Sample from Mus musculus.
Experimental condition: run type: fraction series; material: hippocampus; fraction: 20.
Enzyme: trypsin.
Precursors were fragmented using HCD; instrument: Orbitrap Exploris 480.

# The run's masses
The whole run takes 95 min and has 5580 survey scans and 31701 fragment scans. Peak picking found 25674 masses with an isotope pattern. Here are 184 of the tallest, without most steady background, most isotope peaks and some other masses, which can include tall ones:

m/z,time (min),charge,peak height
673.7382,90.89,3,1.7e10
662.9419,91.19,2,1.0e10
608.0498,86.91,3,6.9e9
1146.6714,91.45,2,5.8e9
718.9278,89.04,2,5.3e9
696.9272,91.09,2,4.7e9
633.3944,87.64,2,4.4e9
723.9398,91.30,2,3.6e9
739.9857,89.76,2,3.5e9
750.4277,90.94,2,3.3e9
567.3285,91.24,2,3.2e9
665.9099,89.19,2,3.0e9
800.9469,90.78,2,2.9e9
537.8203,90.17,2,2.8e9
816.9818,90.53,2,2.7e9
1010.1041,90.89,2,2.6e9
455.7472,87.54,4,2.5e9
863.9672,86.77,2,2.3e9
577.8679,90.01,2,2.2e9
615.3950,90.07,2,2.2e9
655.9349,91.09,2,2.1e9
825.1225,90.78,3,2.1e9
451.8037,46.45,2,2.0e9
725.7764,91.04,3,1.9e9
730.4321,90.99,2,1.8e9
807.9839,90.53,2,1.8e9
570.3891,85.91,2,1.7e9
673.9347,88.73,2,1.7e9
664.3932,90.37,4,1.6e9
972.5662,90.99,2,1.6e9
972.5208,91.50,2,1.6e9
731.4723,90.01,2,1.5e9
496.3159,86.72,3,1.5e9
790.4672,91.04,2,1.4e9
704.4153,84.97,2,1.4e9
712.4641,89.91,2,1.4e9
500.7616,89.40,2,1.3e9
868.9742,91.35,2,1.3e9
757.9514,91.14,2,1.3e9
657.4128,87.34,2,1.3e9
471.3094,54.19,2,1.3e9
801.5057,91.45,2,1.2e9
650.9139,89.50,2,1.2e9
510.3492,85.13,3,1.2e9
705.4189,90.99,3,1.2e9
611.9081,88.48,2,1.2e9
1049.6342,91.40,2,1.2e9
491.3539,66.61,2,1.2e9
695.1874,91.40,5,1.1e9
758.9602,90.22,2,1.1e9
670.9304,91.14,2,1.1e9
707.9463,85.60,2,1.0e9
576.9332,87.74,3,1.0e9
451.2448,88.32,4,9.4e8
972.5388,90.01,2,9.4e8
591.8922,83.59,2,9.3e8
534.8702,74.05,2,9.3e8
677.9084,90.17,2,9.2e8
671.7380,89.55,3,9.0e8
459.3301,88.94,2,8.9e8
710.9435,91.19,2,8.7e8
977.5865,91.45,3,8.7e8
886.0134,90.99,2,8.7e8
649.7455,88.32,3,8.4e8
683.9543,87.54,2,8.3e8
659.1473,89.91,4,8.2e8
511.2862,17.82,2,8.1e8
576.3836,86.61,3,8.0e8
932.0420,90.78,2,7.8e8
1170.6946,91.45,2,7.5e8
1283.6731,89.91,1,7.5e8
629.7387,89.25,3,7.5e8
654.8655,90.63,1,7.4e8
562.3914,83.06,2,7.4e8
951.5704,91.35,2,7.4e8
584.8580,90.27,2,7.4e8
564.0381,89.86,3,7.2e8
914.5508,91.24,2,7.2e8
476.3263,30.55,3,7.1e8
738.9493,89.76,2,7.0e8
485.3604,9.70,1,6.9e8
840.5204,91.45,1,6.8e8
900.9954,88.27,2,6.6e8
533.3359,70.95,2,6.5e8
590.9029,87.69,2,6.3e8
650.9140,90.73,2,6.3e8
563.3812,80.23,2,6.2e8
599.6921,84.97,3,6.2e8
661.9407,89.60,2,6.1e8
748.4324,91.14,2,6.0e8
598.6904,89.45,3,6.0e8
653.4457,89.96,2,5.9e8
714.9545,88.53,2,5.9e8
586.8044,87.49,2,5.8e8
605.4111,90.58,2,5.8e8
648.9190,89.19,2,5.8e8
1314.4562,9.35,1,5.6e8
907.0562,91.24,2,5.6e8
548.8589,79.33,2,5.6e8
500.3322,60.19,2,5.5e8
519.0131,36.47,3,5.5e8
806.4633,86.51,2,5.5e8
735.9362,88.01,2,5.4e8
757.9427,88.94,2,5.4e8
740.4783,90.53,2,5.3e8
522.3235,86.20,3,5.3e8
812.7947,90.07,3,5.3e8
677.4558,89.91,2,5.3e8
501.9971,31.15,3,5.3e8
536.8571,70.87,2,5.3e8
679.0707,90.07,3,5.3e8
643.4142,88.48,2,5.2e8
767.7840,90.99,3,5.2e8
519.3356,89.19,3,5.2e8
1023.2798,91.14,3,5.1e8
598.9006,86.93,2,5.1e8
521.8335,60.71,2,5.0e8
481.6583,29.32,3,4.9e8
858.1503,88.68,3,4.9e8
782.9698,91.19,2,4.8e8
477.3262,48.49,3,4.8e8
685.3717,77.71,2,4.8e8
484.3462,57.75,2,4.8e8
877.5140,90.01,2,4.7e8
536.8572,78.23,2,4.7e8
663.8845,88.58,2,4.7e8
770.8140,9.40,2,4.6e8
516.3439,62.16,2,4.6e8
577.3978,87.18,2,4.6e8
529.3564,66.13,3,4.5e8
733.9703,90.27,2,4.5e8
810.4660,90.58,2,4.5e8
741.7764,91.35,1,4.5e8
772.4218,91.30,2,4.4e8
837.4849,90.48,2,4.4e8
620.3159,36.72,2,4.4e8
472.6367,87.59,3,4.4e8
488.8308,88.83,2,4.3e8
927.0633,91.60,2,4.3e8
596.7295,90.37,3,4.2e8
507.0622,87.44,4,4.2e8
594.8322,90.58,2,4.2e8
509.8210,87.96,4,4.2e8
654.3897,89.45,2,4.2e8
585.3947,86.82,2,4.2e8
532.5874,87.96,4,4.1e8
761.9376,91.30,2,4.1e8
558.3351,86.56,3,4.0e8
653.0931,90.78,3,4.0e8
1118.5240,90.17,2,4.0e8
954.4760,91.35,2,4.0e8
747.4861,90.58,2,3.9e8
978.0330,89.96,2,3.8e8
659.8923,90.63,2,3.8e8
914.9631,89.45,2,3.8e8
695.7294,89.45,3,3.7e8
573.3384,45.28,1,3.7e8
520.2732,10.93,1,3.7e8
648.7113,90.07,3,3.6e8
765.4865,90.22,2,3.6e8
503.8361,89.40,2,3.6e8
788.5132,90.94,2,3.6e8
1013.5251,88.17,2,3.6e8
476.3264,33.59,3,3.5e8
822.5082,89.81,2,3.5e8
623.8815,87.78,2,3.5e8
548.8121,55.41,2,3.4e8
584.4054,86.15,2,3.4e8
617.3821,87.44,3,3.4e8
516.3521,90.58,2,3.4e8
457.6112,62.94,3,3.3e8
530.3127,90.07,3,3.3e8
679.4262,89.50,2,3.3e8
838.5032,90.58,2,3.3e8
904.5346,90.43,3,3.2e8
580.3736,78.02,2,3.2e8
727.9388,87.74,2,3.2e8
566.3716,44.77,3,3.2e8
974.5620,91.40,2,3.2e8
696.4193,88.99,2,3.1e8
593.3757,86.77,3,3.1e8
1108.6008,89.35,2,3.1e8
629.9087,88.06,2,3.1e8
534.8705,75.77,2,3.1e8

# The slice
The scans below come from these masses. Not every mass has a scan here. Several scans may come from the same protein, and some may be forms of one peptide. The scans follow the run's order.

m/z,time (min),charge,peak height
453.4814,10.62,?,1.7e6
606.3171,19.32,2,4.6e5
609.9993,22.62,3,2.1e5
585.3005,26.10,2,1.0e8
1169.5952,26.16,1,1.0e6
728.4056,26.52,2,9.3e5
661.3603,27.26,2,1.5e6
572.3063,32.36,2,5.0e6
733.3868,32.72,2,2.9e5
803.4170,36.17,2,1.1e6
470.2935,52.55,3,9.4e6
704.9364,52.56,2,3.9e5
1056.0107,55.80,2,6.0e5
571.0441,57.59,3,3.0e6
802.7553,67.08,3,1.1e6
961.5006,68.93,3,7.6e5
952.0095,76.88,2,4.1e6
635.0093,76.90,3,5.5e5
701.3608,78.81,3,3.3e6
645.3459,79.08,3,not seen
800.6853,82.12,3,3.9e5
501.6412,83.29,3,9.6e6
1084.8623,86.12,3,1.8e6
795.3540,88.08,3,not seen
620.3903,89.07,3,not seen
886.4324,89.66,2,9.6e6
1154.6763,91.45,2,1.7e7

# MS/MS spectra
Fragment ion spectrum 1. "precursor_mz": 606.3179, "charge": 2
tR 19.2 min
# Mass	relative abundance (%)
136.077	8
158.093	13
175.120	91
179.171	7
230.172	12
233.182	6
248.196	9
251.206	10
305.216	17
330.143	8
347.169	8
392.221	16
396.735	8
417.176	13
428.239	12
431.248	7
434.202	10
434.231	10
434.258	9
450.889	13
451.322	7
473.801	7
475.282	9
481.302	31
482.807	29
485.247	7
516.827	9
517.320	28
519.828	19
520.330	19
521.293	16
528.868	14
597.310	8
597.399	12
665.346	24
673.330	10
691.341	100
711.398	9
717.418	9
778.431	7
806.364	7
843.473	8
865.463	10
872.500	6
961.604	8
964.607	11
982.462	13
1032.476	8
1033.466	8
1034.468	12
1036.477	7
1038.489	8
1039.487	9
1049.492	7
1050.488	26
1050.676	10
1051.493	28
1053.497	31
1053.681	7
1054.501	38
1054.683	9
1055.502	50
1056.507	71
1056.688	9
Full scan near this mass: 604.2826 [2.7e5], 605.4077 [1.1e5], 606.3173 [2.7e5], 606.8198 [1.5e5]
First choice: [TMTpro]-TDGSISGDR
Certainty: 0.99
Competing matches: n/a
Matched peaks: 175.12 y1 | 347.17 y3 | 434.20 y4 | 691.34 y7 | 806.36 y8 | 521.29 b2 | 665.35 b4 | 778.43 b5 | 865.46 b6 | 158.09 y1-NH3 | 330.14 y3-NH3 | 417.18 y4-NH3 | 673.33 y7-H2O | 597.31 precursor-H2O(2+) | 305.22 whole tag

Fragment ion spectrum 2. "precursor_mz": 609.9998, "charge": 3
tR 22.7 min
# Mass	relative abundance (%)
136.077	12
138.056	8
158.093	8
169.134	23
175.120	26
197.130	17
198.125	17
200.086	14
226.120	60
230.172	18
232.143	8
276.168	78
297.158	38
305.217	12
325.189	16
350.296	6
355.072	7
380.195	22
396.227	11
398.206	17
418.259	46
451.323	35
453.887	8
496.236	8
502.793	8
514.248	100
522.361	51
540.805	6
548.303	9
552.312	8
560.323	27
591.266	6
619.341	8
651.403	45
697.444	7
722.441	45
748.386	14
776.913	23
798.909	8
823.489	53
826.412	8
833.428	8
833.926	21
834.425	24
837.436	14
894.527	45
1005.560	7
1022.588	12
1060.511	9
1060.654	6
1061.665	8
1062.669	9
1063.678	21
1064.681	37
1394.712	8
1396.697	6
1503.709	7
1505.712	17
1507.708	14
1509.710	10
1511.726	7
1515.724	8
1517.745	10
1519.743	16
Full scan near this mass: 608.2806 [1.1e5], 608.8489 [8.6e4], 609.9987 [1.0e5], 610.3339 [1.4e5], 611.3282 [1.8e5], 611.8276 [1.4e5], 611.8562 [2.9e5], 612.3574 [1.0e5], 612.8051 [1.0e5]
First choice: [TMTpro]-ENAEQEK[TMTpro]DTR
Certainty: 0.99
Competing matches: n/a
Matched peaks: 175.12 y1 | 276.17 y2 | 540.81 y6(2+) | 548.30 b2 | 619.34 b3 | 748.39 b4 | 776.91 b8(2+) | 158.09 y1-NH3 | 305.22 whole tag

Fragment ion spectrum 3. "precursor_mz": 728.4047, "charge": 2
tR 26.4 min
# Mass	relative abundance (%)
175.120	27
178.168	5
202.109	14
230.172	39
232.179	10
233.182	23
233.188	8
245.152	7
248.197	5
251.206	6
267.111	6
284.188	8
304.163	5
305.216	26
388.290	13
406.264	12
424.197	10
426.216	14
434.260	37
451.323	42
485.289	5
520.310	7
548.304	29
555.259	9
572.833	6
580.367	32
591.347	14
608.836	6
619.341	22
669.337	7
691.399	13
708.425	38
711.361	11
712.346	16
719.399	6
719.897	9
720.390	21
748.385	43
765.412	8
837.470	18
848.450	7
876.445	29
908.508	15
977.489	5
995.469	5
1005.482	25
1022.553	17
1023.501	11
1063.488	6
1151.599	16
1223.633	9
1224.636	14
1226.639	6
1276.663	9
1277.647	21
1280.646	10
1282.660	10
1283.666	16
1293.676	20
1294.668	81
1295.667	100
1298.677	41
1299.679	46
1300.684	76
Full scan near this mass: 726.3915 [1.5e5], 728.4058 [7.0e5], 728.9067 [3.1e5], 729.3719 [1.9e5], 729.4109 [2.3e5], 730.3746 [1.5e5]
Compared with scan 2, the neutral mass is about 372.18 Da lighter. Recurring here: that scan's b2, b3 and b4.
First choice: [TMTpro]-ENAEQEK[TMTpro]
Certainty: 0.99
Competing matches: n/a
Matched peaks: 451.32 y1 | 580.37 y2 | 708.43 y3 | 837.47 y4 | 908.51 y5 | 1022.55 y6 | 434.26 b1 | 548.30 b2 | 619.34 b3 | 748.39 b4 | 876.45 b5 | 1005.48 b6 | 691.40 y3-NH3 | 406.26 a1 | 520.31 a2 | 591.35 a3 | 720.39 a4 | 848.45 a5 | 977.49 a6 | 719.40 precursor-H2O(2+) | 719.90 precursor-NH3(2+) | 305.22 whole tag

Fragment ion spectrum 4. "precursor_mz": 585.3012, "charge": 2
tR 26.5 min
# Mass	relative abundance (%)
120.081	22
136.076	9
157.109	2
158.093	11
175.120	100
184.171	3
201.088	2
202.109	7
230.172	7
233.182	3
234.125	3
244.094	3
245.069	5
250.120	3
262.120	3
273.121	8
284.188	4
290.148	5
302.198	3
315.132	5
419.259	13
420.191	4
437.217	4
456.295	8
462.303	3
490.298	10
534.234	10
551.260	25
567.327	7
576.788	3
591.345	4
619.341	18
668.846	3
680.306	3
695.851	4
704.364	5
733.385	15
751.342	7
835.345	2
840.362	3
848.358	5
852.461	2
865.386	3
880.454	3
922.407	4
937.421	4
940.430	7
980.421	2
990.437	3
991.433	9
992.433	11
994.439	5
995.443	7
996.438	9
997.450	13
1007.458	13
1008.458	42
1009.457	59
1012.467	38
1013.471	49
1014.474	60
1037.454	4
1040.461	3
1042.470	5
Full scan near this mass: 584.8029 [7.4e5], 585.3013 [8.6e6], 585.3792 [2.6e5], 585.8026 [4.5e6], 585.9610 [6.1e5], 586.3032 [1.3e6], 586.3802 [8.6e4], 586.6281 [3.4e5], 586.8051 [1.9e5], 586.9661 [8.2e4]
First choice: [TMTpro]-NAENFDR
Certainty: 0.99
Competing matches: n/a
Matched peaks: 175.12 y1 | 290.15 y2 | 437.22 y3 | 551.26 y4 | 680.31 y5 | 751.34 y6 | 419.26 b1 | 490.30 b2 | 619.34 b3 | 733.39 b4 | 880.45 b5 | 157.11 y1-H2O | 158.09 y1-NH3 | 273.12 y2-NH3 | 420.19 y3-NH3 | 534.23 y4-NH3 | 462.30 a2 | 591.35 a3 | 852.46 a5 | 576.79 precursor-NH3(2+) | 315.13 internal AEN | 120.08 immonium F

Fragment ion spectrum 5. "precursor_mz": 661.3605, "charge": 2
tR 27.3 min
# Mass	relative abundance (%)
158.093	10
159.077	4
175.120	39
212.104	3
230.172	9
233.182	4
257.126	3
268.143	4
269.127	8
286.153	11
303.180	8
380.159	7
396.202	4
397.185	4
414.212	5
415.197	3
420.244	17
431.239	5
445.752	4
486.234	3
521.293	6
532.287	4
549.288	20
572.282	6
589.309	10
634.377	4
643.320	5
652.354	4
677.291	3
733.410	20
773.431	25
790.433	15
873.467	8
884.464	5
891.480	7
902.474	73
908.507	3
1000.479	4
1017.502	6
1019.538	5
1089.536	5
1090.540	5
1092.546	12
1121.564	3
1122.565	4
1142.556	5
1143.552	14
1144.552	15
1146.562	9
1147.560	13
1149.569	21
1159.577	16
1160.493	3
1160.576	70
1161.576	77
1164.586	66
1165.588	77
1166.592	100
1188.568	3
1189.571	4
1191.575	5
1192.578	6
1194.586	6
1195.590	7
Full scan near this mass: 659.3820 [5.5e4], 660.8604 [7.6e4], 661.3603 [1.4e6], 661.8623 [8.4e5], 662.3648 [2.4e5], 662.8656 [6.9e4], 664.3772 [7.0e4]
First choice: [TMTpro]-DELAGTQQR
Certainty: 0.99
Competing matches: n/a
Matched peaks: 175.12 y1 | 303.18 y2 | 431.24 y3 | 532.29 y4 | 589.31 y5 | 773.43 y7 | 902.47 y8 | 420.24 b1 | 549.29 b2 | 733.41 b4 | 790.43 b5 | 891.48 b6 | 1019.54 b7 | 158.09 y1-NH3 | 286.15 y2-NH3 | 414.21 y3-NH3 | 572.28 y5-NH3 | 643.32 y6-NH3 | 884.46 y8-H2O | 873.47 b6-H2O | 521.29 a2 | 634.38 a3 | 652.35 precursor-H2O(2+) | 415.20 internal GTQQ

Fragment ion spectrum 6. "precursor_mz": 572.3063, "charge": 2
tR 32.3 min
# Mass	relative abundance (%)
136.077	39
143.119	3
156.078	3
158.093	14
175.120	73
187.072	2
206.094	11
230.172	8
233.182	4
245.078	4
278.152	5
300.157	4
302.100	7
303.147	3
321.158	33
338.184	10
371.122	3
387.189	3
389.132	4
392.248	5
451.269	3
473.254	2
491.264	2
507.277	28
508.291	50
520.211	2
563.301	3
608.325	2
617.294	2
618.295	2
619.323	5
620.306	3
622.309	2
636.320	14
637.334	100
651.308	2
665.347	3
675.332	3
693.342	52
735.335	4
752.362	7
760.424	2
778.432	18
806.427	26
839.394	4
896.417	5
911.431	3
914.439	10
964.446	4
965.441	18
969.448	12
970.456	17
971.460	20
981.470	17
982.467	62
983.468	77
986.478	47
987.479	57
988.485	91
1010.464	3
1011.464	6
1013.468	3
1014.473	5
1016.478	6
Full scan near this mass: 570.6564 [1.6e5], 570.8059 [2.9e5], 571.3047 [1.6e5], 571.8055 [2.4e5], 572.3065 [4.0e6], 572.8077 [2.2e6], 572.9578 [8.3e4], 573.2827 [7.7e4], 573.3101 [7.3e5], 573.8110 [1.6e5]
First choice: [TMTpro]-SDEGIYR
Certainty: 0.99
Competing matches: n/a
Matched peaks: 175.12 y1 | 338.18 y2 | 451.27 y3 | 508.29 y4 | 637.33 y5 | 752.36 y6 | 392.25 b1 | 507.28 b2 | 636.32 b3 | 693.34 b4 | 806.43 b5 | 158.09 y1-NH3 | 321.16 y2-NH3 | 491.26 y4-NH3 | 619.32 y5-H2O | 620.31 y5-NH3 | 735.34 y6-NH3 | 675.33 b4-H2O | 608.33 a3 | 665.35 a4 | 778.43 a5 | 563.30 precursor-H2O(2+) | 187.07 internal EG | 245.08 internal DE | 300.16 internal EGI | 302.10 internal DEG | 136.08 immonium Y

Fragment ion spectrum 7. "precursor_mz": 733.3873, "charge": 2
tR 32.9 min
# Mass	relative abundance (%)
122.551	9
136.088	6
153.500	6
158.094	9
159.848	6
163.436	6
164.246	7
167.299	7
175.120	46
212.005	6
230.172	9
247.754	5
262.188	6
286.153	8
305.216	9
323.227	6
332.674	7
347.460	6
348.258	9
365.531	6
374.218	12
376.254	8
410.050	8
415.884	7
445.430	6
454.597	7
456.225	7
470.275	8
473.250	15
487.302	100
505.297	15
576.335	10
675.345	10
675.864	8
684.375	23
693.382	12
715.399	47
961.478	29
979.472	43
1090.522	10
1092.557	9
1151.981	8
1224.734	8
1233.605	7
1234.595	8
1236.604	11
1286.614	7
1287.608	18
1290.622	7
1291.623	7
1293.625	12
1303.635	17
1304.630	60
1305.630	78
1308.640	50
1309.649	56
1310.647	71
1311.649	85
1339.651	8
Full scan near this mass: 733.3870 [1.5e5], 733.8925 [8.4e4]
First choice: [TMTpro]-AEASSNDIAGAR
Certainty: 0.99
Competing matches: n/a
Matched peaks: 175.12 y1 | 374.22 y4 | 487.30 y5 | 961.48 y10 | 1090.52 y11 | 376.25 b1 | 505.30 b2 | 576.34 b3 | 979.47 b7 | 1092.56 b8 | 158.09 y1-NH3 | 286.15 y3-NH3 | 470.28 y5-NH3 | 348.26 a1 | 305.22 whole tag

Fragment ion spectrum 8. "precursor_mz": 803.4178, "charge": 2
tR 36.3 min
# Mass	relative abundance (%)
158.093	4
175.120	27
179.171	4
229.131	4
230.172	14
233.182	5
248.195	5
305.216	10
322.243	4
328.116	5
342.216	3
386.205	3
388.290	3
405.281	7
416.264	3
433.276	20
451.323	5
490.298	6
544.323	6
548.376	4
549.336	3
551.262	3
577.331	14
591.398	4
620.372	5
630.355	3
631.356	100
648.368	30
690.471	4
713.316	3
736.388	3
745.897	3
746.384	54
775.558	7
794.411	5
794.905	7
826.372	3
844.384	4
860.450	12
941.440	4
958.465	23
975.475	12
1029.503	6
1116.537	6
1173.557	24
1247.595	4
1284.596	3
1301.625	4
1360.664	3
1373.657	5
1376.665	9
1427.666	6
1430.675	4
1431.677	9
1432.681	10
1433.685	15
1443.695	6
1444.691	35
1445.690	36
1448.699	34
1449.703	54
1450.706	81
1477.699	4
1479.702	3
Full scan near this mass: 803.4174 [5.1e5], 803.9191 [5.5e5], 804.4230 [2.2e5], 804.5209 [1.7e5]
First choice: [TMTpro]-QGSAPDDSGAGLAR
Certainty: 0.99
Competing matches: n/a
Matched peaks: 175.12 y1 | 416.26 y4 | 544.32 y6 | 631.36 y7 | 746.38 y8 | 958.47 y10 | 1029.50 y11 | 1116.54 y12 | 1173.56 y13 | 433.28 b1 | 490.30 b2 | 577.33 b3 | 648.37 b4 | 860.45 b6 | 975.48 b7 | 1247.60 b11 | 1360.66 b12 | 158.09 y1-NH3 | 229.13 y2-NH3 | 342.22 y3-NH3 | 844.38 y9-NH3 | 941.44 y10-NH3 | 630.36 b4-H2O | 405.28 a1 | 549.34 a3 | 620.37 a4 | 794.41 precursor-H2O(2+) | 794.91 precursor-NH3(2+) | 328.12 internal PDD | 305.22 whole tag

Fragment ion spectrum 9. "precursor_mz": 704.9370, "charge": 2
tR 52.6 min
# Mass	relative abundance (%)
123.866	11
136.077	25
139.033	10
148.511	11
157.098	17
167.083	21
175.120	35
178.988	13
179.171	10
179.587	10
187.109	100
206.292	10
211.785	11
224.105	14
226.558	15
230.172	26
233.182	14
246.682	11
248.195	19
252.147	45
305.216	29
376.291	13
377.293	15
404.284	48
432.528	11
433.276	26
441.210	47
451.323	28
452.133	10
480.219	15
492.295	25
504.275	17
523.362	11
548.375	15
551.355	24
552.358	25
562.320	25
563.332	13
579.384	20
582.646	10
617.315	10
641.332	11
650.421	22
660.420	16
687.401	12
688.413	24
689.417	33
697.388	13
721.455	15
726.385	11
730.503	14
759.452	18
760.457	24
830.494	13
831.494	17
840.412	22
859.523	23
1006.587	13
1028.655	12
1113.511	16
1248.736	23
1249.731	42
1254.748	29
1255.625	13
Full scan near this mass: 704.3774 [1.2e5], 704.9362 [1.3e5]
First choice: [TMTpro]-VFHAAGAK[TMTpro]
Certainty: 0.99
Competing matches: n/a
Matched peaks: 451.32 y1 | 579.38 y3 | 650.42 y4 | 721.46 y5 | 404.28 b1 | 551.36 b2 | 688.41 b3 | 759.45 b4 | 830.49 b5 | 376.29 a1 | 523.36 a2 | 660.42 a3 | 305.22 whole tag

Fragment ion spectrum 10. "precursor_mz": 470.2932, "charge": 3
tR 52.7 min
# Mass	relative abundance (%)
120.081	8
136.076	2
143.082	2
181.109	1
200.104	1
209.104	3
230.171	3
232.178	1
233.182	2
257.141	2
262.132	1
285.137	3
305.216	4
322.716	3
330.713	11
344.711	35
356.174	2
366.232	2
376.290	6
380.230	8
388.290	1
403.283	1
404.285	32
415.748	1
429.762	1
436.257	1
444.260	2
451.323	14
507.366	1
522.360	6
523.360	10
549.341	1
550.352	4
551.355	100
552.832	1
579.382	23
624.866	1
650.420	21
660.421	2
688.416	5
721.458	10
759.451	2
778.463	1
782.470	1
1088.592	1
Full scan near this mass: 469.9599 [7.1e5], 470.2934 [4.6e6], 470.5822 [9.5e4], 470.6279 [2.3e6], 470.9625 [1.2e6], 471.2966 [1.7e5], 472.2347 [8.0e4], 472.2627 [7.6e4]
Same neutral mass as scan 9, in a different charge state and at about the same time. The peaks in common include scan 9's b1, b2, b3, b4, y1, y3, y4 and y5.
First choice: [TMTpro]-VFHAAGAK[TMTpro]
Certainty: 0.99
Competing matches: n/a
Matched peaks: 451.32 y1 | 522.36 y2 | 579.38 y3 | 650.42 y4 | 721.46 y5 | 429.76 y6(2+) | 404.29 b1 | 551.36 b2 | 688.42 b3 | 344.71 b3(2+) | 759.45 b4 | 380.23 b4(2+) | 415.75 b5(2+) | 444.26 b6(2+) | 376.29 a1 | 523.36 a2 | 660.42 a3 | 143.08 internal AA | 181.11 internal HA-CO | 200.10 internal AAG | 209.10 internal HA | 257.14 internal FH-CO | 285.14 internal FH | 356.17 internal FHA | 120.08 immonium F | 305.22 whole tag

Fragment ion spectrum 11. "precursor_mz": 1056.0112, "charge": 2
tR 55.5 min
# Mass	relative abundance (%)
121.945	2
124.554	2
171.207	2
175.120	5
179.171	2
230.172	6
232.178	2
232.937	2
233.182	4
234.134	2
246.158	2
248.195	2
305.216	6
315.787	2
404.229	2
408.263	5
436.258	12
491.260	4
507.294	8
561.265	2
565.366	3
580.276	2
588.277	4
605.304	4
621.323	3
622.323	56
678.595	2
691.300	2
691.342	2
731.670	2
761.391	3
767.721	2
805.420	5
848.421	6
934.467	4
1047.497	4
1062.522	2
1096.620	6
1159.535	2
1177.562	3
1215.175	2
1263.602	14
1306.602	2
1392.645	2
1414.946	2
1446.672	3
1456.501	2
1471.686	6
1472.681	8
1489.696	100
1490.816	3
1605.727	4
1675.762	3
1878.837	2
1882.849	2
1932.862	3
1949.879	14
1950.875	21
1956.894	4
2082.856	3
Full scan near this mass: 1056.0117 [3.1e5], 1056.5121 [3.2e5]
First choice: [TMTpro]-MADPESNQETVNSSAAR
Certainty: 0.99
Competing matches: n/a
Matched peaks: 175.12 y1 | 246.16 y2 | 404.23 y4 | 491.26 y5 | 605.30 y6 | 805.42 y8 | 934.47 y9 | 1062.52 y10 | 1263.60 y12 | 1392.65 y13 | 1489.70 y14 | 1675.76 y16 | 436.26 b1 | 507.29 b2 | 622.32 b3 | 848.42 b5 | 1177.56 b8 | 1306.60 b9 | 588.28 y6-NH3 | 580.28 y11-NH3(2+) | 1471.69 y14-H2O | 1472.68 y14-NH3 | 1159.54 b8-H2O | 408.26 a1 | 1047.50 precursor-NH3(2+) | 305.22 whole tag

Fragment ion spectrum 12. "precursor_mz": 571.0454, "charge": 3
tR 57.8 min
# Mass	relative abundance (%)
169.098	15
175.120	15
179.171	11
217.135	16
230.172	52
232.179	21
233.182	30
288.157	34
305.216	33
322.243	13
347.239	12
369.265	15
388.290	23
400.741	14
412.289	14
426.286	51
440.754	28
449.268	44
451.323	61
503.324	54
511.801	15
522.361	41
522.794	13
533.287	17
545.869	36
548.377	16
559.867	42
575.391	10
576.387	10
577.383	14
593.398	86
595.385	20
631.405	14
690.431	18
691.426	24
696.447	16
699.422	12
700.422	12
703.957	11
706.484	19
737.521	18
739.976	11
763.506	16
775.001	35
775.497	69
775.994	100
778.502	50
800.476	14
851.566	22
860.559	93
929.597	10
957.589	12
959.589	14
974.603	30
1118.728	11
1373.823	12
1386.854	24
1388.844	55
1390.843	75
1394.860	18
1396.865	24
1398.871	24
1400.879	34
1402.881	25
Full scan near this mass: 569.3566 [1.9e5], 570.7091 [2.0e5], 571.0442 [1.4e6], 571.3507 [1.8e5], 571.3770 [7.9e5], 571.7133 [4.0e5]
First choice: [TMTpro]-K[TMTpro]NPGIAAK[TMTpro]
Certainty: 0.99
Competing matches: n/a
Matched peaks: 451.32 y1 | 522.36 y2 | 593.40 y3 | 706.48 y4 | 763.51 y5 | 860.56 y6 | 974.60 y7 | 737.52 b1 | 369.27 b1(2+) | 851.57 b2 | 426.29 b2(2+) | 503.32 b4(2+) | 1118.73 b5 | 559.87 b5(2+) | 595.39 b6(2+) | 575.39 y3-H2O | 305.22 whole tag

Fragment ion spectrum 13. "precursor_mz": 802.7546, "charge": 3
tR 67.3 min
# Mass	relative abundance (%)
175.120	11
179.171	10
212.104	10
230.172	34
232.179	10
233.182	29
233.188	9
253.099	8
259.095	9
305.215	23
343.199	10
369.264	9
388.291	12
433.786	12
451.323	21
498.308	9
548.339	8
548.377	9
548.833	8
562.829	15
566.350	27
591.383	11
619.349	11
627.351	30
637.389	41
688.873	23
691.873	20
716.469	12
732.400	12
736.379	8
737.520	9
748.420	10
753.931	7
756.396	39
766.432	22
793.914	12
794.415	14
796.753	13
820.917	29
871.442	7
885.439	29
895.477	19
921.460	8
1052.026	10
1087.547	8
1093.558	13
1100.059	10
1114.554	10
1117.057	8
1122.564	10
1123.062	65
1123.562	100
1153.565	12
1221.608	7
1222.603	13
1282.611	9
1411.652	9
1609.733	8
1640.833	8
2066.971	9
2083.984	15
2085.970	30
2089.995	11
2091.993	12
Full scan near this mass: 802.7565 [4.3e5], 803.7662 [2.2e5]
First choice: [TMTpro]-K[TMTpro]EEEEEEEEGEK[TMTpro]
Certainty: 0.80
Competing matches: [TMTpro]-K[TMTpro]EEEEEEEEEGK[TMTpro] [0.10]
Different peptides fit this precursor.
Matched peaks for the first candidate: 451.32 y1 | 637.39 y3 | 766.43 y4 | 895.48 y5 | 1153.57 y7 | 1282.61 y8 | 1411.65 y9 | 737.52 b1 | 369.26 b1(2+) | 433.79 b2(2+) | 498.31 b3(2+) | 562.83 b4(2+) | 627.35 b5(2+) | 691.87 b6(2+) | 756.40 b7(2+) | 1640.83 b8 | 820.92 b8(2+) | 885.44 b9(2+) | 748.42 y4-H2O | 796.75 precursor-H2O(3+) | 305.22 whole tag

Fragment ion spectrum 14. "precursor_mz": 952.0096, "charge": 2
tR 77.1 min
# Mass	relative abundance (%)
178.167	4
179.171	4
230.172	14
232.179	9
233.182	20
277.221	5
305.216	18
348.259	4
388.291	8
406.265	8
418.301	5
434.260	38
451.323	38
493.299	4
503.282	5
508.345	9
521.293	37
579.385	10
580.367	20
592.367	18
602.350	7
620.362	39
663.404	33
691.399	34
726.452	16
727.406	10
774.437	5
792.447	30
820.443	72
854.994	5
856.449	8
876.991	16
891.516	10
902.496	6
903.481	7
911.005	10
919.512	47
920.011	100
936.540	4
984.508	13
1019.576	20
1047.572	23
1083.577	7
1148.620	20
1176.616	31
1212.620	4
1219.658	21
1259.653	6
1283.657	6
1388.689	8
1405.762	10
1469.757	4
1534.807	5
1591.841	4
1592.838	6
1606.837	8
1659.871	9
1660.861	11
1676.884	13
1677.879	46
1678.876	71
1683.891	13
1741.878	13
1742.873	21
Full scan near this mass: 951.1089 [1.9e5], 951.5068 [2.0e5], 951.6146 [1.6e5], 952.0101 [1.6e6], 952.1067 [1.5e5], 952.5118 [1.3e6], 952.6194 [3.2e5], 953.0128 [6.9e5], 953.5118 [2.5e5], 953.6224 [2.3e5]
First choice: [TMTpro]-ESVAEVQEM[Oxidation]EK[TMTpro]
Certainty: 0.99
Competing matches: n/a
Matched peaks: 451.32 y1 | 580.37 y2 | 727.41 y3 | 856.45 y4 | 984.51 y5 | 1083.58 y6 | 1212.62 y7 | 1283.66 y8 | 1469.76 y10 | 434.26 b1 | 521.29 b2 | 620.36 b3 | 691.40 b4 | 820.44 b5 | 919.51 b6 | 1047.57 b7 | 1176.62 b8 | 1219.66 y8-CH4SO | 1405.76 y10-CH4SO | 503.28 b2-H2O | 602.35 b3-H2O | 1259.65 b9-CH4SO | 1388.69 b10-CH4SO | 406.27 a1 | 493.30 a2 | 592.37 a3 | 663.40 a4 | 792.45 a5 | 891.52 a6 | 1019.58 a7 | 1148.62 a8 | 920.01 precursor-CH4SO(2+) | 305.22 whole tag

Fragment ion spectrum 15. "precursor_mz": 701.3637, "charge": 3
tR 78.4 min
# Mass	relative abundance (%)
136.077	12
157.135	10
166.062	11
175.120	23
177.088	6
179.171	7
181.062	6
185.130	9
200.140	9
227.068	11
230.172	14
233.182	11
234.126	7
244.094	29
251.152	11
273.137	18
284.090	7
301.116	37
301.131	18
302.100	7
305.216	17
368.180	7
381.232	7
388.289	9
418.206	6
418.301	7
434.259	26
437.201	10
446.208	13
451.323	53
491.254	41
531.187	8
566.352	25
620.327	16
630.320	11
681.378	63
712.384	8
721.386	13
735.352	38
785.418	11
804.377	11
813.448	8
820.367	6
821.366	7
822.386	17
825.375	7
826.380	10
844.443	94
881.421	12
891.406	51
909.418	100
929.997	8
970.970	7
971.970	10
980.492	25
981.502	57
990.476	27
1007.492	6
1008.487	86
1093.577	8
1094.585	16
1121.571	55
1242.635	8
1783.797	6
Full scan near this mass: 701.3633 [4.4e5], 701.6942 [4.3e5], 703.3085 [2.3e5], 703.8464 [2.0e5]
First choice: [TMTpro]-EGEDSSVIHYDDK[TMTpro]
Certainty: 0.99
Competing matches: n/a
Matched peaks: 451.32 y1 | 566.35 y2 | 681.38 y3 | 844.44 y4 | 981.50 y5 | 491.25 y5(2+) | 1094.59 y6 | 434.26 b1 | 620.33 b3 | 735.35 b4 | 822.39 b5 | 909.42 b6 | 1008.49 b7 | 1121.57 b8 | 826.38 b12(2+) | 804.38 b5-H2O | 891.41 b6-H2O | 990.48 b7-H2O | 881.42 a6 | 980.49 a7 | 1093.58 a8 | 251.15 internal IH | 273.14 internal HY-CO | 284.09 internal GED-H2O | 301.13 internal HY | 302.10 internal GED | 531.19 internal HYDD | 136.08 immonium Y | 305.22 whole tag

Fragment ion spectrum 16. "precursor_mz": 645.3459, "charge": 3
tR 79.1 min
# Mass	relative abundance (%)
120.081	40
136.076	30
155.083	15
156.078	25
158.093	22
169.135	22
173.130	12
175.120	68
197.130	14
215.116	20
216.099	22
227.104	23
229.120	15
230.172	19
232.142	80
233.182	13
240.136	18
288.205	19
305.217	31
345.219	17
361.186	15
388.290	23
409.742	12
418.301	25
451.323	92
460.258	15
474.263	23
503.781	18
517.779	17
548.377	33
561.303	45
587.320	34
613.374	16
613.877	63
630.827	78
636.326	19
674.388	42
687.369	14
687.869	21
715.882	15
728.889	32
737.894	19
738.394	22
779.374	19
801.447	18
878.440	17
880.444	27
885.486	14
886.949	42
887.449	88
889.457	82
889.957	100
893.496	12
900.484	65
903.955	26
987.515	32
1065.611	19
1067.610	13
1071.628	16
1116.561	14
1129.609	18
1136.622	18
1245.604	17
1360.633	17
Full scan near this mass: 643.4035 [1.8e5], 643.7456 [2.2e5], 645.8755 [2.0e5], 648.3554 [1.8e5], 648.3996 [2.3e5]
First choice: [TMTpro]-LRDEESPEITVEGR
Certainty: 0.99
Competing matches: n/a
Matched peaks: 175.12 y1 | 232.14 y2 | 361.19 y3 | 460.26 y4 | 561.30 y5 | 674.39 y6 | 900.48 y8 | 987.52 y9 | 1116.56 y10 | 1245.60 y11 | 1360.63 y12 | 418.30 b1 | 345.22 b3(2+) | 409.74 b4(2+) | 474.26 b5(2+) | 517.78 b6(2+) | 630.83 b8(2+) | 687.37 b9(2+) | 737.89 b10(2+) | 158.09 y1-NH3 | 215.12 y2-NH3 | 801.45 b4-NH3 | 728.89 b10-H2O(2+) | 305.22 whole tag | 687.87 b9(2+) 13C | 738.39 b10(2+) 13C

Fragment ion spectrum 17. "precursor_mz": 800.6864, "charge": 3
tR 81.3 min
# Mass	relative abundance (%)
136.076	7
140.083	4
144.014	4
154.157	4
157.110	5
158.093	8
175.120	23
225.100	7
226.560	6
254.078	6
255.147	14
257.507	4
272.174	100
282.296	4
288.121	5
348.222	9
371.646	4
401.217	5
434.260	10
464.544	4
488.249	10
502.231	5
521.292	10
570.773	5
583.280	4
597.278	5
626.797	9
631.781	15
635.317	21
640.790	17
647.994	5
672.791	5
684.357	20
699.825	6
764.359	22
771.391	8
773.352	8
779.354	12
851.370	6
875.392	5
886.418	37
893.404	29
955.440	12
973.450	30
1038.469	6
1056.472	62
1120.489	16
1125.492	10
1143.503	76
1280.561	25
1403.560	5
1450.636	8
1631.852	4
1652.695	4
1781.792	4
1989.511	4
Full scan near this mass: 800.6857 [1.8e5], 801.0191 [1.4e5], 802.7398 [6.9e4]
First choice: [TMTpro]-ESYSDSM[Oxidation]HSYEEFSEPR
Certainty: 0.99
Competing matches: n/a
Matched peaks: 175.12 y1 | 272.17 y2 | 401.22 y3 | 488.25 y4 | 635.32 y5 | 764.36 y6 | 893.40 y7 | 1056.47 y8 | 1143.50 y9 | 1280.56 y10 | 640.79 y10(2+) | 434.26 b1 | 521.29 b2 | 684.36 b3 | 771.39 b4 | 886.42 b5 | 973.45 b6 | 1120.49 b7 | 672.79 b9(2+) | 157.11 y1-H2O | 158.09 y1-NH3 | 255.15 y2-NH3 | 875.39 y7-H2O | 1038.47 y8-H2O | 1125.49 y9-H2O | 631.78 y10-H2O(2+) | 1450.64 y12-CH4SO | 1652.70 y14-CH4SO | 955.44 b6-H2O | 779.35 precursor-CH4SO(3+) | 225.10 internal HS | 136.08 immonium Y

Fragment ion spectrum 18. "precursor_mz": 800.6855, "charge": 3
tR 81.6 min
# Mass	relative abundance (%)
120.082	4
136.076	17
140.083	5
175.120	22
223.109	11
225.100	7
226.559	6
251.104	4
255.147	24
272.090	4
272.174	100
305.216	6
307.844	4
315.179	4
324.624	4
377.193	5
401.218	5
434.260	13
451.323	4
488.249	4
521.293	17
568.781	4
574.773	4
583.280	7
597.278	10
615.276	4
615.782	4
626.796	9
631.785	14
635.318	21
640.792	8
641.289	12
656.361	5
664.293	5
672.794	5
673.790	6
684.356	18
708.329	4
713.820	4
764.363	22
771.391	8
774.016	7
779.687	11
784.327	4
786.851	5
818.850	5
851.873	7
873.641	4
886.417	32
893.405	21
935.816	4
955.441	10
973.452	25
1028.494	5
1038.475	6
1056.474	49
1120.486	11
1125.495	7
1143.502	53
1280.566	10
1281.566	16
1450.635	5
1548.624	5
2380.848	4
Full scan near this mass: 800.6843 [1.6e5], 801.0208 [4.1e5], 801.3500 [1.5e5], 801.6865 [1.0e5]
The same precursor as scan 17 and at about the same time. Recurring here: scan 17's y4, y5, y6, y7, y8, y9, y10 and y10(2+).
First choice: [TMTpro]-ESYSDSM[Oxidation]HSYEEFSEPR
Certainty: 0.99
Competing matches: n/a
Matched peaks: 175.12 y1 | 272.17 y2 | 401.22 y3 | 488.25 y4 | 635.32 y5 | 764.36 y6 | 893.41 y7 | 1056.47 y8 | 1143.50 y9 | 1280.57 y10 | 640.79 y10(2+) | 434.26 b1 | 521.29 b2 | 684.36 b3 | 771.39 b4 | 886.42 b5 | 973.45 b6 | 1120.49 b7 | 672.79 b9(2+) | 818.85 b11(2+) | 255.15 y2-NH3 | 1125.50 y9-H2O | 631.79 y10-H2O(2+) | 1450.64 y12-CH4SO | 955.44 b6-H2O | 656.36 a3 | 223.11 internal SY-CO | 225.10 internal HS | 251.10 internal SY | 120.08 immonium F | 136.08 immonium Y | 305.22 whole tag | 641.29 y10(2+) 13C

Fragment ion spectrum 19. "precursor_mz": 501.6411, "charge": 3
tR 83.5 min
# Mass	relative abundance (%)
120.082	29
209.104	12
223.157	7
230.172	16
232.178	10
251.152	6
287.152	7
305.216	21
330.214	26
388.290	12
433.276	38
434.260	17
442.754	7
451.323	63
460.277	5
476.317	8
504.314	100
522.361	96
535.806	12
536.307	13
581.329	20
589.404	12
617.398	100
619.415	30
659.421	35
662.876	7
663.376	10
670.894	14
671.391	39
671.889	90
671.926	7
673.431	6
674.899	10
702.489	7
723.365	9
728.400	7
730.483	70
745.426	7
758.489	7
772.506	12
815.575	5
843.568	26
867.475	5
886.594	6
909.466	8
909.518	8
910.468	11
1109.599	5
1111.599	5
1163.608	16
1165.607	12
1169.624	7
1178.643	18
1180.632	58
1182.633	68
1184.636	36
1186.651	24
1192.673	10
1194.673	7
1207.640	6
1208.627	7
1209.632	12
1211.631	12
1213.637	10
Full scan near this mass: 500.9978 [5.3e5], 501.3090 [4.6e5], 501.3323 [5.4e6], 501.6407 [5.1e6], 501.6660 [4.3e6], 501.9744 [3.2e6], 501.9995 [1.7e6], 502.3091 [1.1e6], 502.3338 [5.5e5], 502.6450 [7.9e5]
First choice: [TMTpro]-EFFRPAK[TMTpro]
Certainty: 0.99
Competing matches: n/a
Matched peaks: 451.32 y1 | 522.36 y2 | 619.42 y3 | 434.26 b1 | 581.33 b2 | 728.40 b3 | 442.75 b4(2+) | 758.49 y4-NH3 | 867.48 b4-NH3 | 120.08 immonium F | 305.22 whole tag
Likely interfering peptide: [TMTpro]-QAILLHAK[TMTpro], 3+, precursor 501.33. Ions: 504.31 b2 | 617.40 b3 | 659.42 y3 | 730.48 b4 | 772.51 y4 | 843.57 b5

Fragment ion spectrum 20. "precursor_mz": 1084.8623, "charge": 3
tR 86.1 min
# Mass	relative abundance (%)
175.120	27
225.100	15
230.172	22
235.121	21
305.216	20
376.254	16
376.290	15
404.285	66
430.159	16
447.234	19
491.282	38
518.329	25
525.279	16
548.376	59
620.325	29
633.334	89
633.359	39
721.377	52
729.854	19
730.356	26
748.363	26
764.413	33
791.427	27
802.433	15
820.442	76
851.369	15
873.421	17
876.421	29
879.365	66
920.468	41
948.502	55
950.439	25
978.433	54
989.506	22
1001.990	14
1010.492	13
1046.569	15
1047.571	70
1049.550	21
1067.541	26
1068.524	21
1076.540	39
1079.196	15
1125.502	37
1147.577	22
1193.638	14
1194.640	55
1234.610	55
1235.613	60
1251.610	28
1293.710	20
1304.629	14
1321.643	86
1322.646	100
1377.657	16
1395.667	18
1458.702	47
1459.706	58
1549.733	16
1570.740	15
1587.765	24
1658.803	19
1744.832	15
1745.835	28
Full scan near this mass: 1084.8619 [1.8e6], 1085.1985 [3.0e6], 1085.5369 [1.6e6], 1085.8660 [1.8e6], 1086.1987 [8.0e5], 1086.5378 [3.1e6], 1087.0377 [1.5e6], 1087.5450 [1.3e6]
First choice: [TMTpro]-ADETVQTSDGSISAQHSSASLQDSVNASR
Certainty: 0.99
Competing matches: n/a
Matched peaks: 175.12 y1 | 447.23 y4 | 633.33 y6 | 748.36 y7 | 876.42 y8 | 989.51 y9 | 1076.54 y10 | 1147.58 y11 | 1234.61 y12 | 1321.64 y13 | 1458.70 y14 | 729.85 y14(2+) | 1744.83 y17 | 376.25 b1 | 491.28 b2 | 620.33 b3 | 721.38 b4 | 820.44 b5 | 948.50 b6 | 1049.55 b7 | 1251.61 b9 | 1395.67 b11 | 730.36 y7-H2O | 802.43 b5-H2O | 1377.66 b11-H2O | 1079.20 precursor-NH3(3+) | 225.10 internal HS | 305.22 whole tag | 1235.61 y12 13C | 1322.65 y13 13C | 1459.71 y14 13C | 1745.84 y17 13C

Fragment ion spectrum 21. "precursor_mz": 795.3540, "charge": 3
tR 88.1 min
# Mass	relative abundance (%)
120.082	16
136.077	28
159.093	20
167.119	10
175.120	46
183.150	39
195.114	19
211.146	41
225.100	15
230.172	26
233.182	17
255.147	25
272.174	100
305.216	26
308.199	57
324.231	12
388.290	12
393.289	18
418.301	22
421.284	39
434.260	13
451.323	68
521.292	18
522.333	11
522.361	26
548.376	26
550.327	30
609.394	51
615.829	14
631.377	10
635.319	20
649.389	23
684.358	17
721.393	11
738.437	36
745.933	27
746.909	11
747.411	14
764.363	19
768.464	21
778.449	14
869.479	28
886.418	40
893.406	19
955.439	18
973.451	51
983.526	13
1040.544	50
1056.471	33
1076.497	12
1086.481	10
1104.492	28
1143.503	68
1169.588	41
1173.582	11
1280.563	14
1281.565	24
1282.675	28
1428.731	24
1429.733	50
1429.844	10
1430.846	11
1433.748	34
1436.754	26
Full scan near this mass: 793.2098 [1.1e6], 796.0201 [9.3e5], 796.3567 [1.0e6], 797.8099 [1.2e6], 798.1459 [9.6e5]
Relative to scan 18, this peptide measures about 15.99 Da lighter. Shared peaks include scan 18's y1, y2, y5, y6, y7, y8, y9 and y10. Shifted by that mass: that scan's b7 to 1104.49.
First choice: [TMTpro]-ESYSDSMHSYEEFSEPR
Certainty: 0.99
Competing matches: n/a
Matched peaks: 175.12 y1 | 272.17 y2 | 635.32 y5 | 764.36 y6 | 893.41 y7 | 1056.47 y8 | 1143.50 y9 | 1280.56 y10 | 434.26 b1 | 521.29 b2 | 684.36 b3 | 886.42 b5 | 973.45 b6 | 1104.49 b7 | 255.15 y2-NH3 | 955.44 b6-H2O | 1086.48 b7-H2O | 1076.50 a7 | 120.08 immonium F | 136.08 immonium Y | 305.22 whole tag

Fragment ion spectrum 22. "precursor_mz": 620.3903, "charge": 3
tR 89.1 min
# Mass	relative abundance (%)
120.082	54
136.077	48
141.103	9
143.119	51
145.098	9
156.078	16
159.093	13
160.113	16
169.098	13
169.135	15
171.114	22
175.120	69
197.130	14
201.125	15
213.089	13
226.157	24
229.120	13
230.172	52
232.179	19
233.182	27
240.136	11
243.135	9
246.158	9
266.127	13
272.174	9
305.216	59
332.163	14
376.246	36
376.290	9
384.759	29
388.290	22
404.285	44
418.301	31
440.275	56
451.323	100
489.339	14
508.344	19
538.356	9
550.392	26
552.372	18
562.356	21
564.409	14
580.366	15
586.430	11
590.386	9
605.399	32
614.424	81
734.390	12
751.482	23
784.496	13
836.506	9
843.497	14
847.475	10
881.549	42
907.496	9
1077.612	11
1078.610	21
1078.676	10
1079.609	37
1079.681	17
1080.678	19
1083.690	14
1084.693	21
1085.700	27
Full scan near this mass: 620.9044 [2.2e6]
First choice: [TMTpro]-VPLHQVPYAVK[TMTpro]
Certainty: 0.99
Competing matches: n/a
Matched peaks: 451.32 y1 | 550.39 y2 | 784.50 y4 | 881.55 y5 | 404.29 b1 | 614.42 b3 | 751.48 b4 | 376.25 b4(2+) | 440.28 b5(2+) | 376.29 a1 | 586.43 a3 | 332.16 internal PYA | 136.08 immonium Y | 305.22 whole tag

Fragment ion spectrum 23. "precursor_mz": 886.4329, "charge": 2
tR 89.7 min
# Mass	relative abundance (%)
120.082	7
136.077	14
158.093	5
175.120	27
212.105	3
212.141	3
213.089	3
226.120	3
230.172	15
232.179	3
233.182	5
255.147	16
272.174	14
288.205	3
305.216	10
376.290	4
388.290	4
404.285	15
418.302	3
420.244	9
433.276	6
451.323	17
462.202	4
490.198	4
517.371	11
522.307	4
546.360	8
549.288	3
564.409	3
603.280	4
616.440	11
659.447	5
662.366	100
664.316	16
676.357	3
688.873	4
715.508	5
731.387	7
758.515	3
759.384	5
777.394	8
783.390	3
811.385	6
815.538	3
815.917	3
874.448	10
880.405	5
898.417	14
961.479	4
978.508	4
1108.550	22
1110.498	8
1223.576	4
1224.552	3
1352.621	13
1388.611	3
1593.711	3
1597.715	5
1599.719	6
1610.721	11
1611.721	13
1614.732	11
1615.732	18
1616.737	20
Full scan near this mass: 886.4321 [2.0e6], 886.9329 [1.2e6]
First choice: [TMTpro]-DEDFSPDGGYIPR
Certainty: 0.99
Competing matches: n/a
Matched peaks: 175.12 y1 | 272.17 y2 | 662.37 y6 | 777.39 y7 | 874.45 y8 | 961.48 y9 | 1108.55 y10 | 1223.58 y11 | 1352.62 y12 | 420.24 b1 | 549.29 b2 | 664.32 b3 | 811.39 b4 | 898.42 b5 | 1110.50 b7 | 1224.55 b9 | 158.09 y1-NH3 | 255.15 y2-NH3 | 759.38 y7-H2O | 880.41 b5-H2O | 783.39 a4 | 213.09 internal PD | 490.20 internal PDGGY | 603.28 internal PDGGYI | 120.08 immonium F | 136.08 immonium Y | 305.22 whole tag

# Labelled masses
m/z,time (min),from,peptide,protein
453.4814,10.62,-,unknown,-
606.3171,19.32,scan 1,[TMTpro]-TDGSISGDR,Fxr2
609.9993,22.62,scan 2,[TMTpro]-ENAEQEK[TMTpro]DTR,Mycbp2
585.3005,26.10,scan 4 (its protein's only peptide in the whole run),[TMTpro]-NAENFDR,Prkcb (rests on one peptide)
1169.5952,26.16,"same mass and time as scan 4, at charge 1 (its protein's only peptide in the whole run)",[TMTpro]-NAENFDR,Prkcb (rests on one peptide)
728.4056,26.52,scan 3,[TMTpro]-ENAEQEK[TMTpro],Mycbp2
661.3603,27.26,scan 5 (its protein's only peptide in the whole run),[TMTpro]-DELAGTQQR,Klc4 (rests on one peptide)
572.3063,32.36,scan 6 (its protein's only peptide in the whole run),[TMTpro]-SDEGIYR,Ncam2 (rests on one peptide)
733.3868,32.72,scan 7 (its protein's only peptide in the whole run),[TMTpro]-AEASSNDIAGAR,Cic (rests on one peptide)
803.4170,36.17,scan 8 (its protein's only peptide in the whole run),[TMTpro]-QGSAPDDSGAGLAR,Fam185a (rests on one peptide)
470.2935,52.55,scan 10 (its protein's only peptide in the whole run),[TMTpro]-VFHAAGAK[TMTpro],Dhrs7b (rests on one peptide)
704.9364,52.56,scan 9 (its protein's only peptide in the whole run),[TMTpro]-VFHAAGAK[TMTpro],Dhrs7b (rests on one peptide)
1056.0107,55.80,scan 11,[TMTpro]-MADPESNQETVNSSAAR,Trip12
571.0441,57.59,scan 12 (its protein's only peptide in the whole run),[TMTpro]-K[TMTpro]NPGIAAK[TMTpro],Pakap (rests on one peptide)
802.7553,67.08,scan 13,[TMTpro]-K[TMTpro]EEEEEEEEGEK[TMTpro] (uncertain),-
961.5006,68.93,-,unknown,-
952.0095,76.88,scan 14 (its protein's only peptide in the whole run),[TMTpro]-ESVAEVQEM[Oxidation]EK[TMTpro],Iqsec1 (rests on one peptide)
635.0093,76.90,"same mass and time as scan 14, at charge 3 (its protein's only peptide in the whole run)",[TMTpro]-ESVAEVQEM[Oxidation]EK[TMTpro],Iqsec1 (rests on one peptide)
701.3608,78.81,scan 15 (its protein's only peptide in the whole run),[TMTpro]-EGEDSSVIHYDDK[TMTpro],Chd4 (rests on one peptide)
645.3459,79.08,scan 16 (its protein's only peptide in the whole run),[TMTpro]-LRDEESPEITVEGR,Ece2 (or a close relative) (rests on one peptide)
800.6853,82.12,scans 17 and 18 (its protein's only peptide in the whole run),[TMTpro]-ESYSDSM[Oxidation]HSYEEFSEPR,Unc13a (rests on one peptide)
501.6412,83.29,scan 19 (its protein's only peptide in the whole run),[TMTpro]-EFFRPAK[TMTpro],Znf365 (rests on one peptide)
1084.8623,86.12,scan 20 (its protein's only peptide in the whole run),[TMTpro]-ADETVQTSDGSISAQHSSASLQDSVNASR,Cobll1 (rests on one peptide)
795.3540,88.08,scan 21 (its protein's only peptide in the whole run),[TMTpro]-ESYSDSMHSYEEFSEPR,Unc13a (rests on one peptide)
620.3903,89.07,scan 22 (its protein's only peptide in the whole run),[TMTpro]-VPLHQVPYAVK[TMTpro],Nol6 (rests on one peptide)
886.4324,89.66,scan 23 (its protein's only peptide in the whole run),[TMTpro]-DEDFSPDGGYIPR,Txndc12 (rests on one peptide)
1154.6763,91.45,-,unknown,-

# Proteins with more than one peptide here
- Scans 2 and 3: 2 peptides of E3 ubiquitin-protein ligase MYCBP2 (Mycbp2, Q7TPH6). These scans cover residues 3692-3701 of its 4749 residues.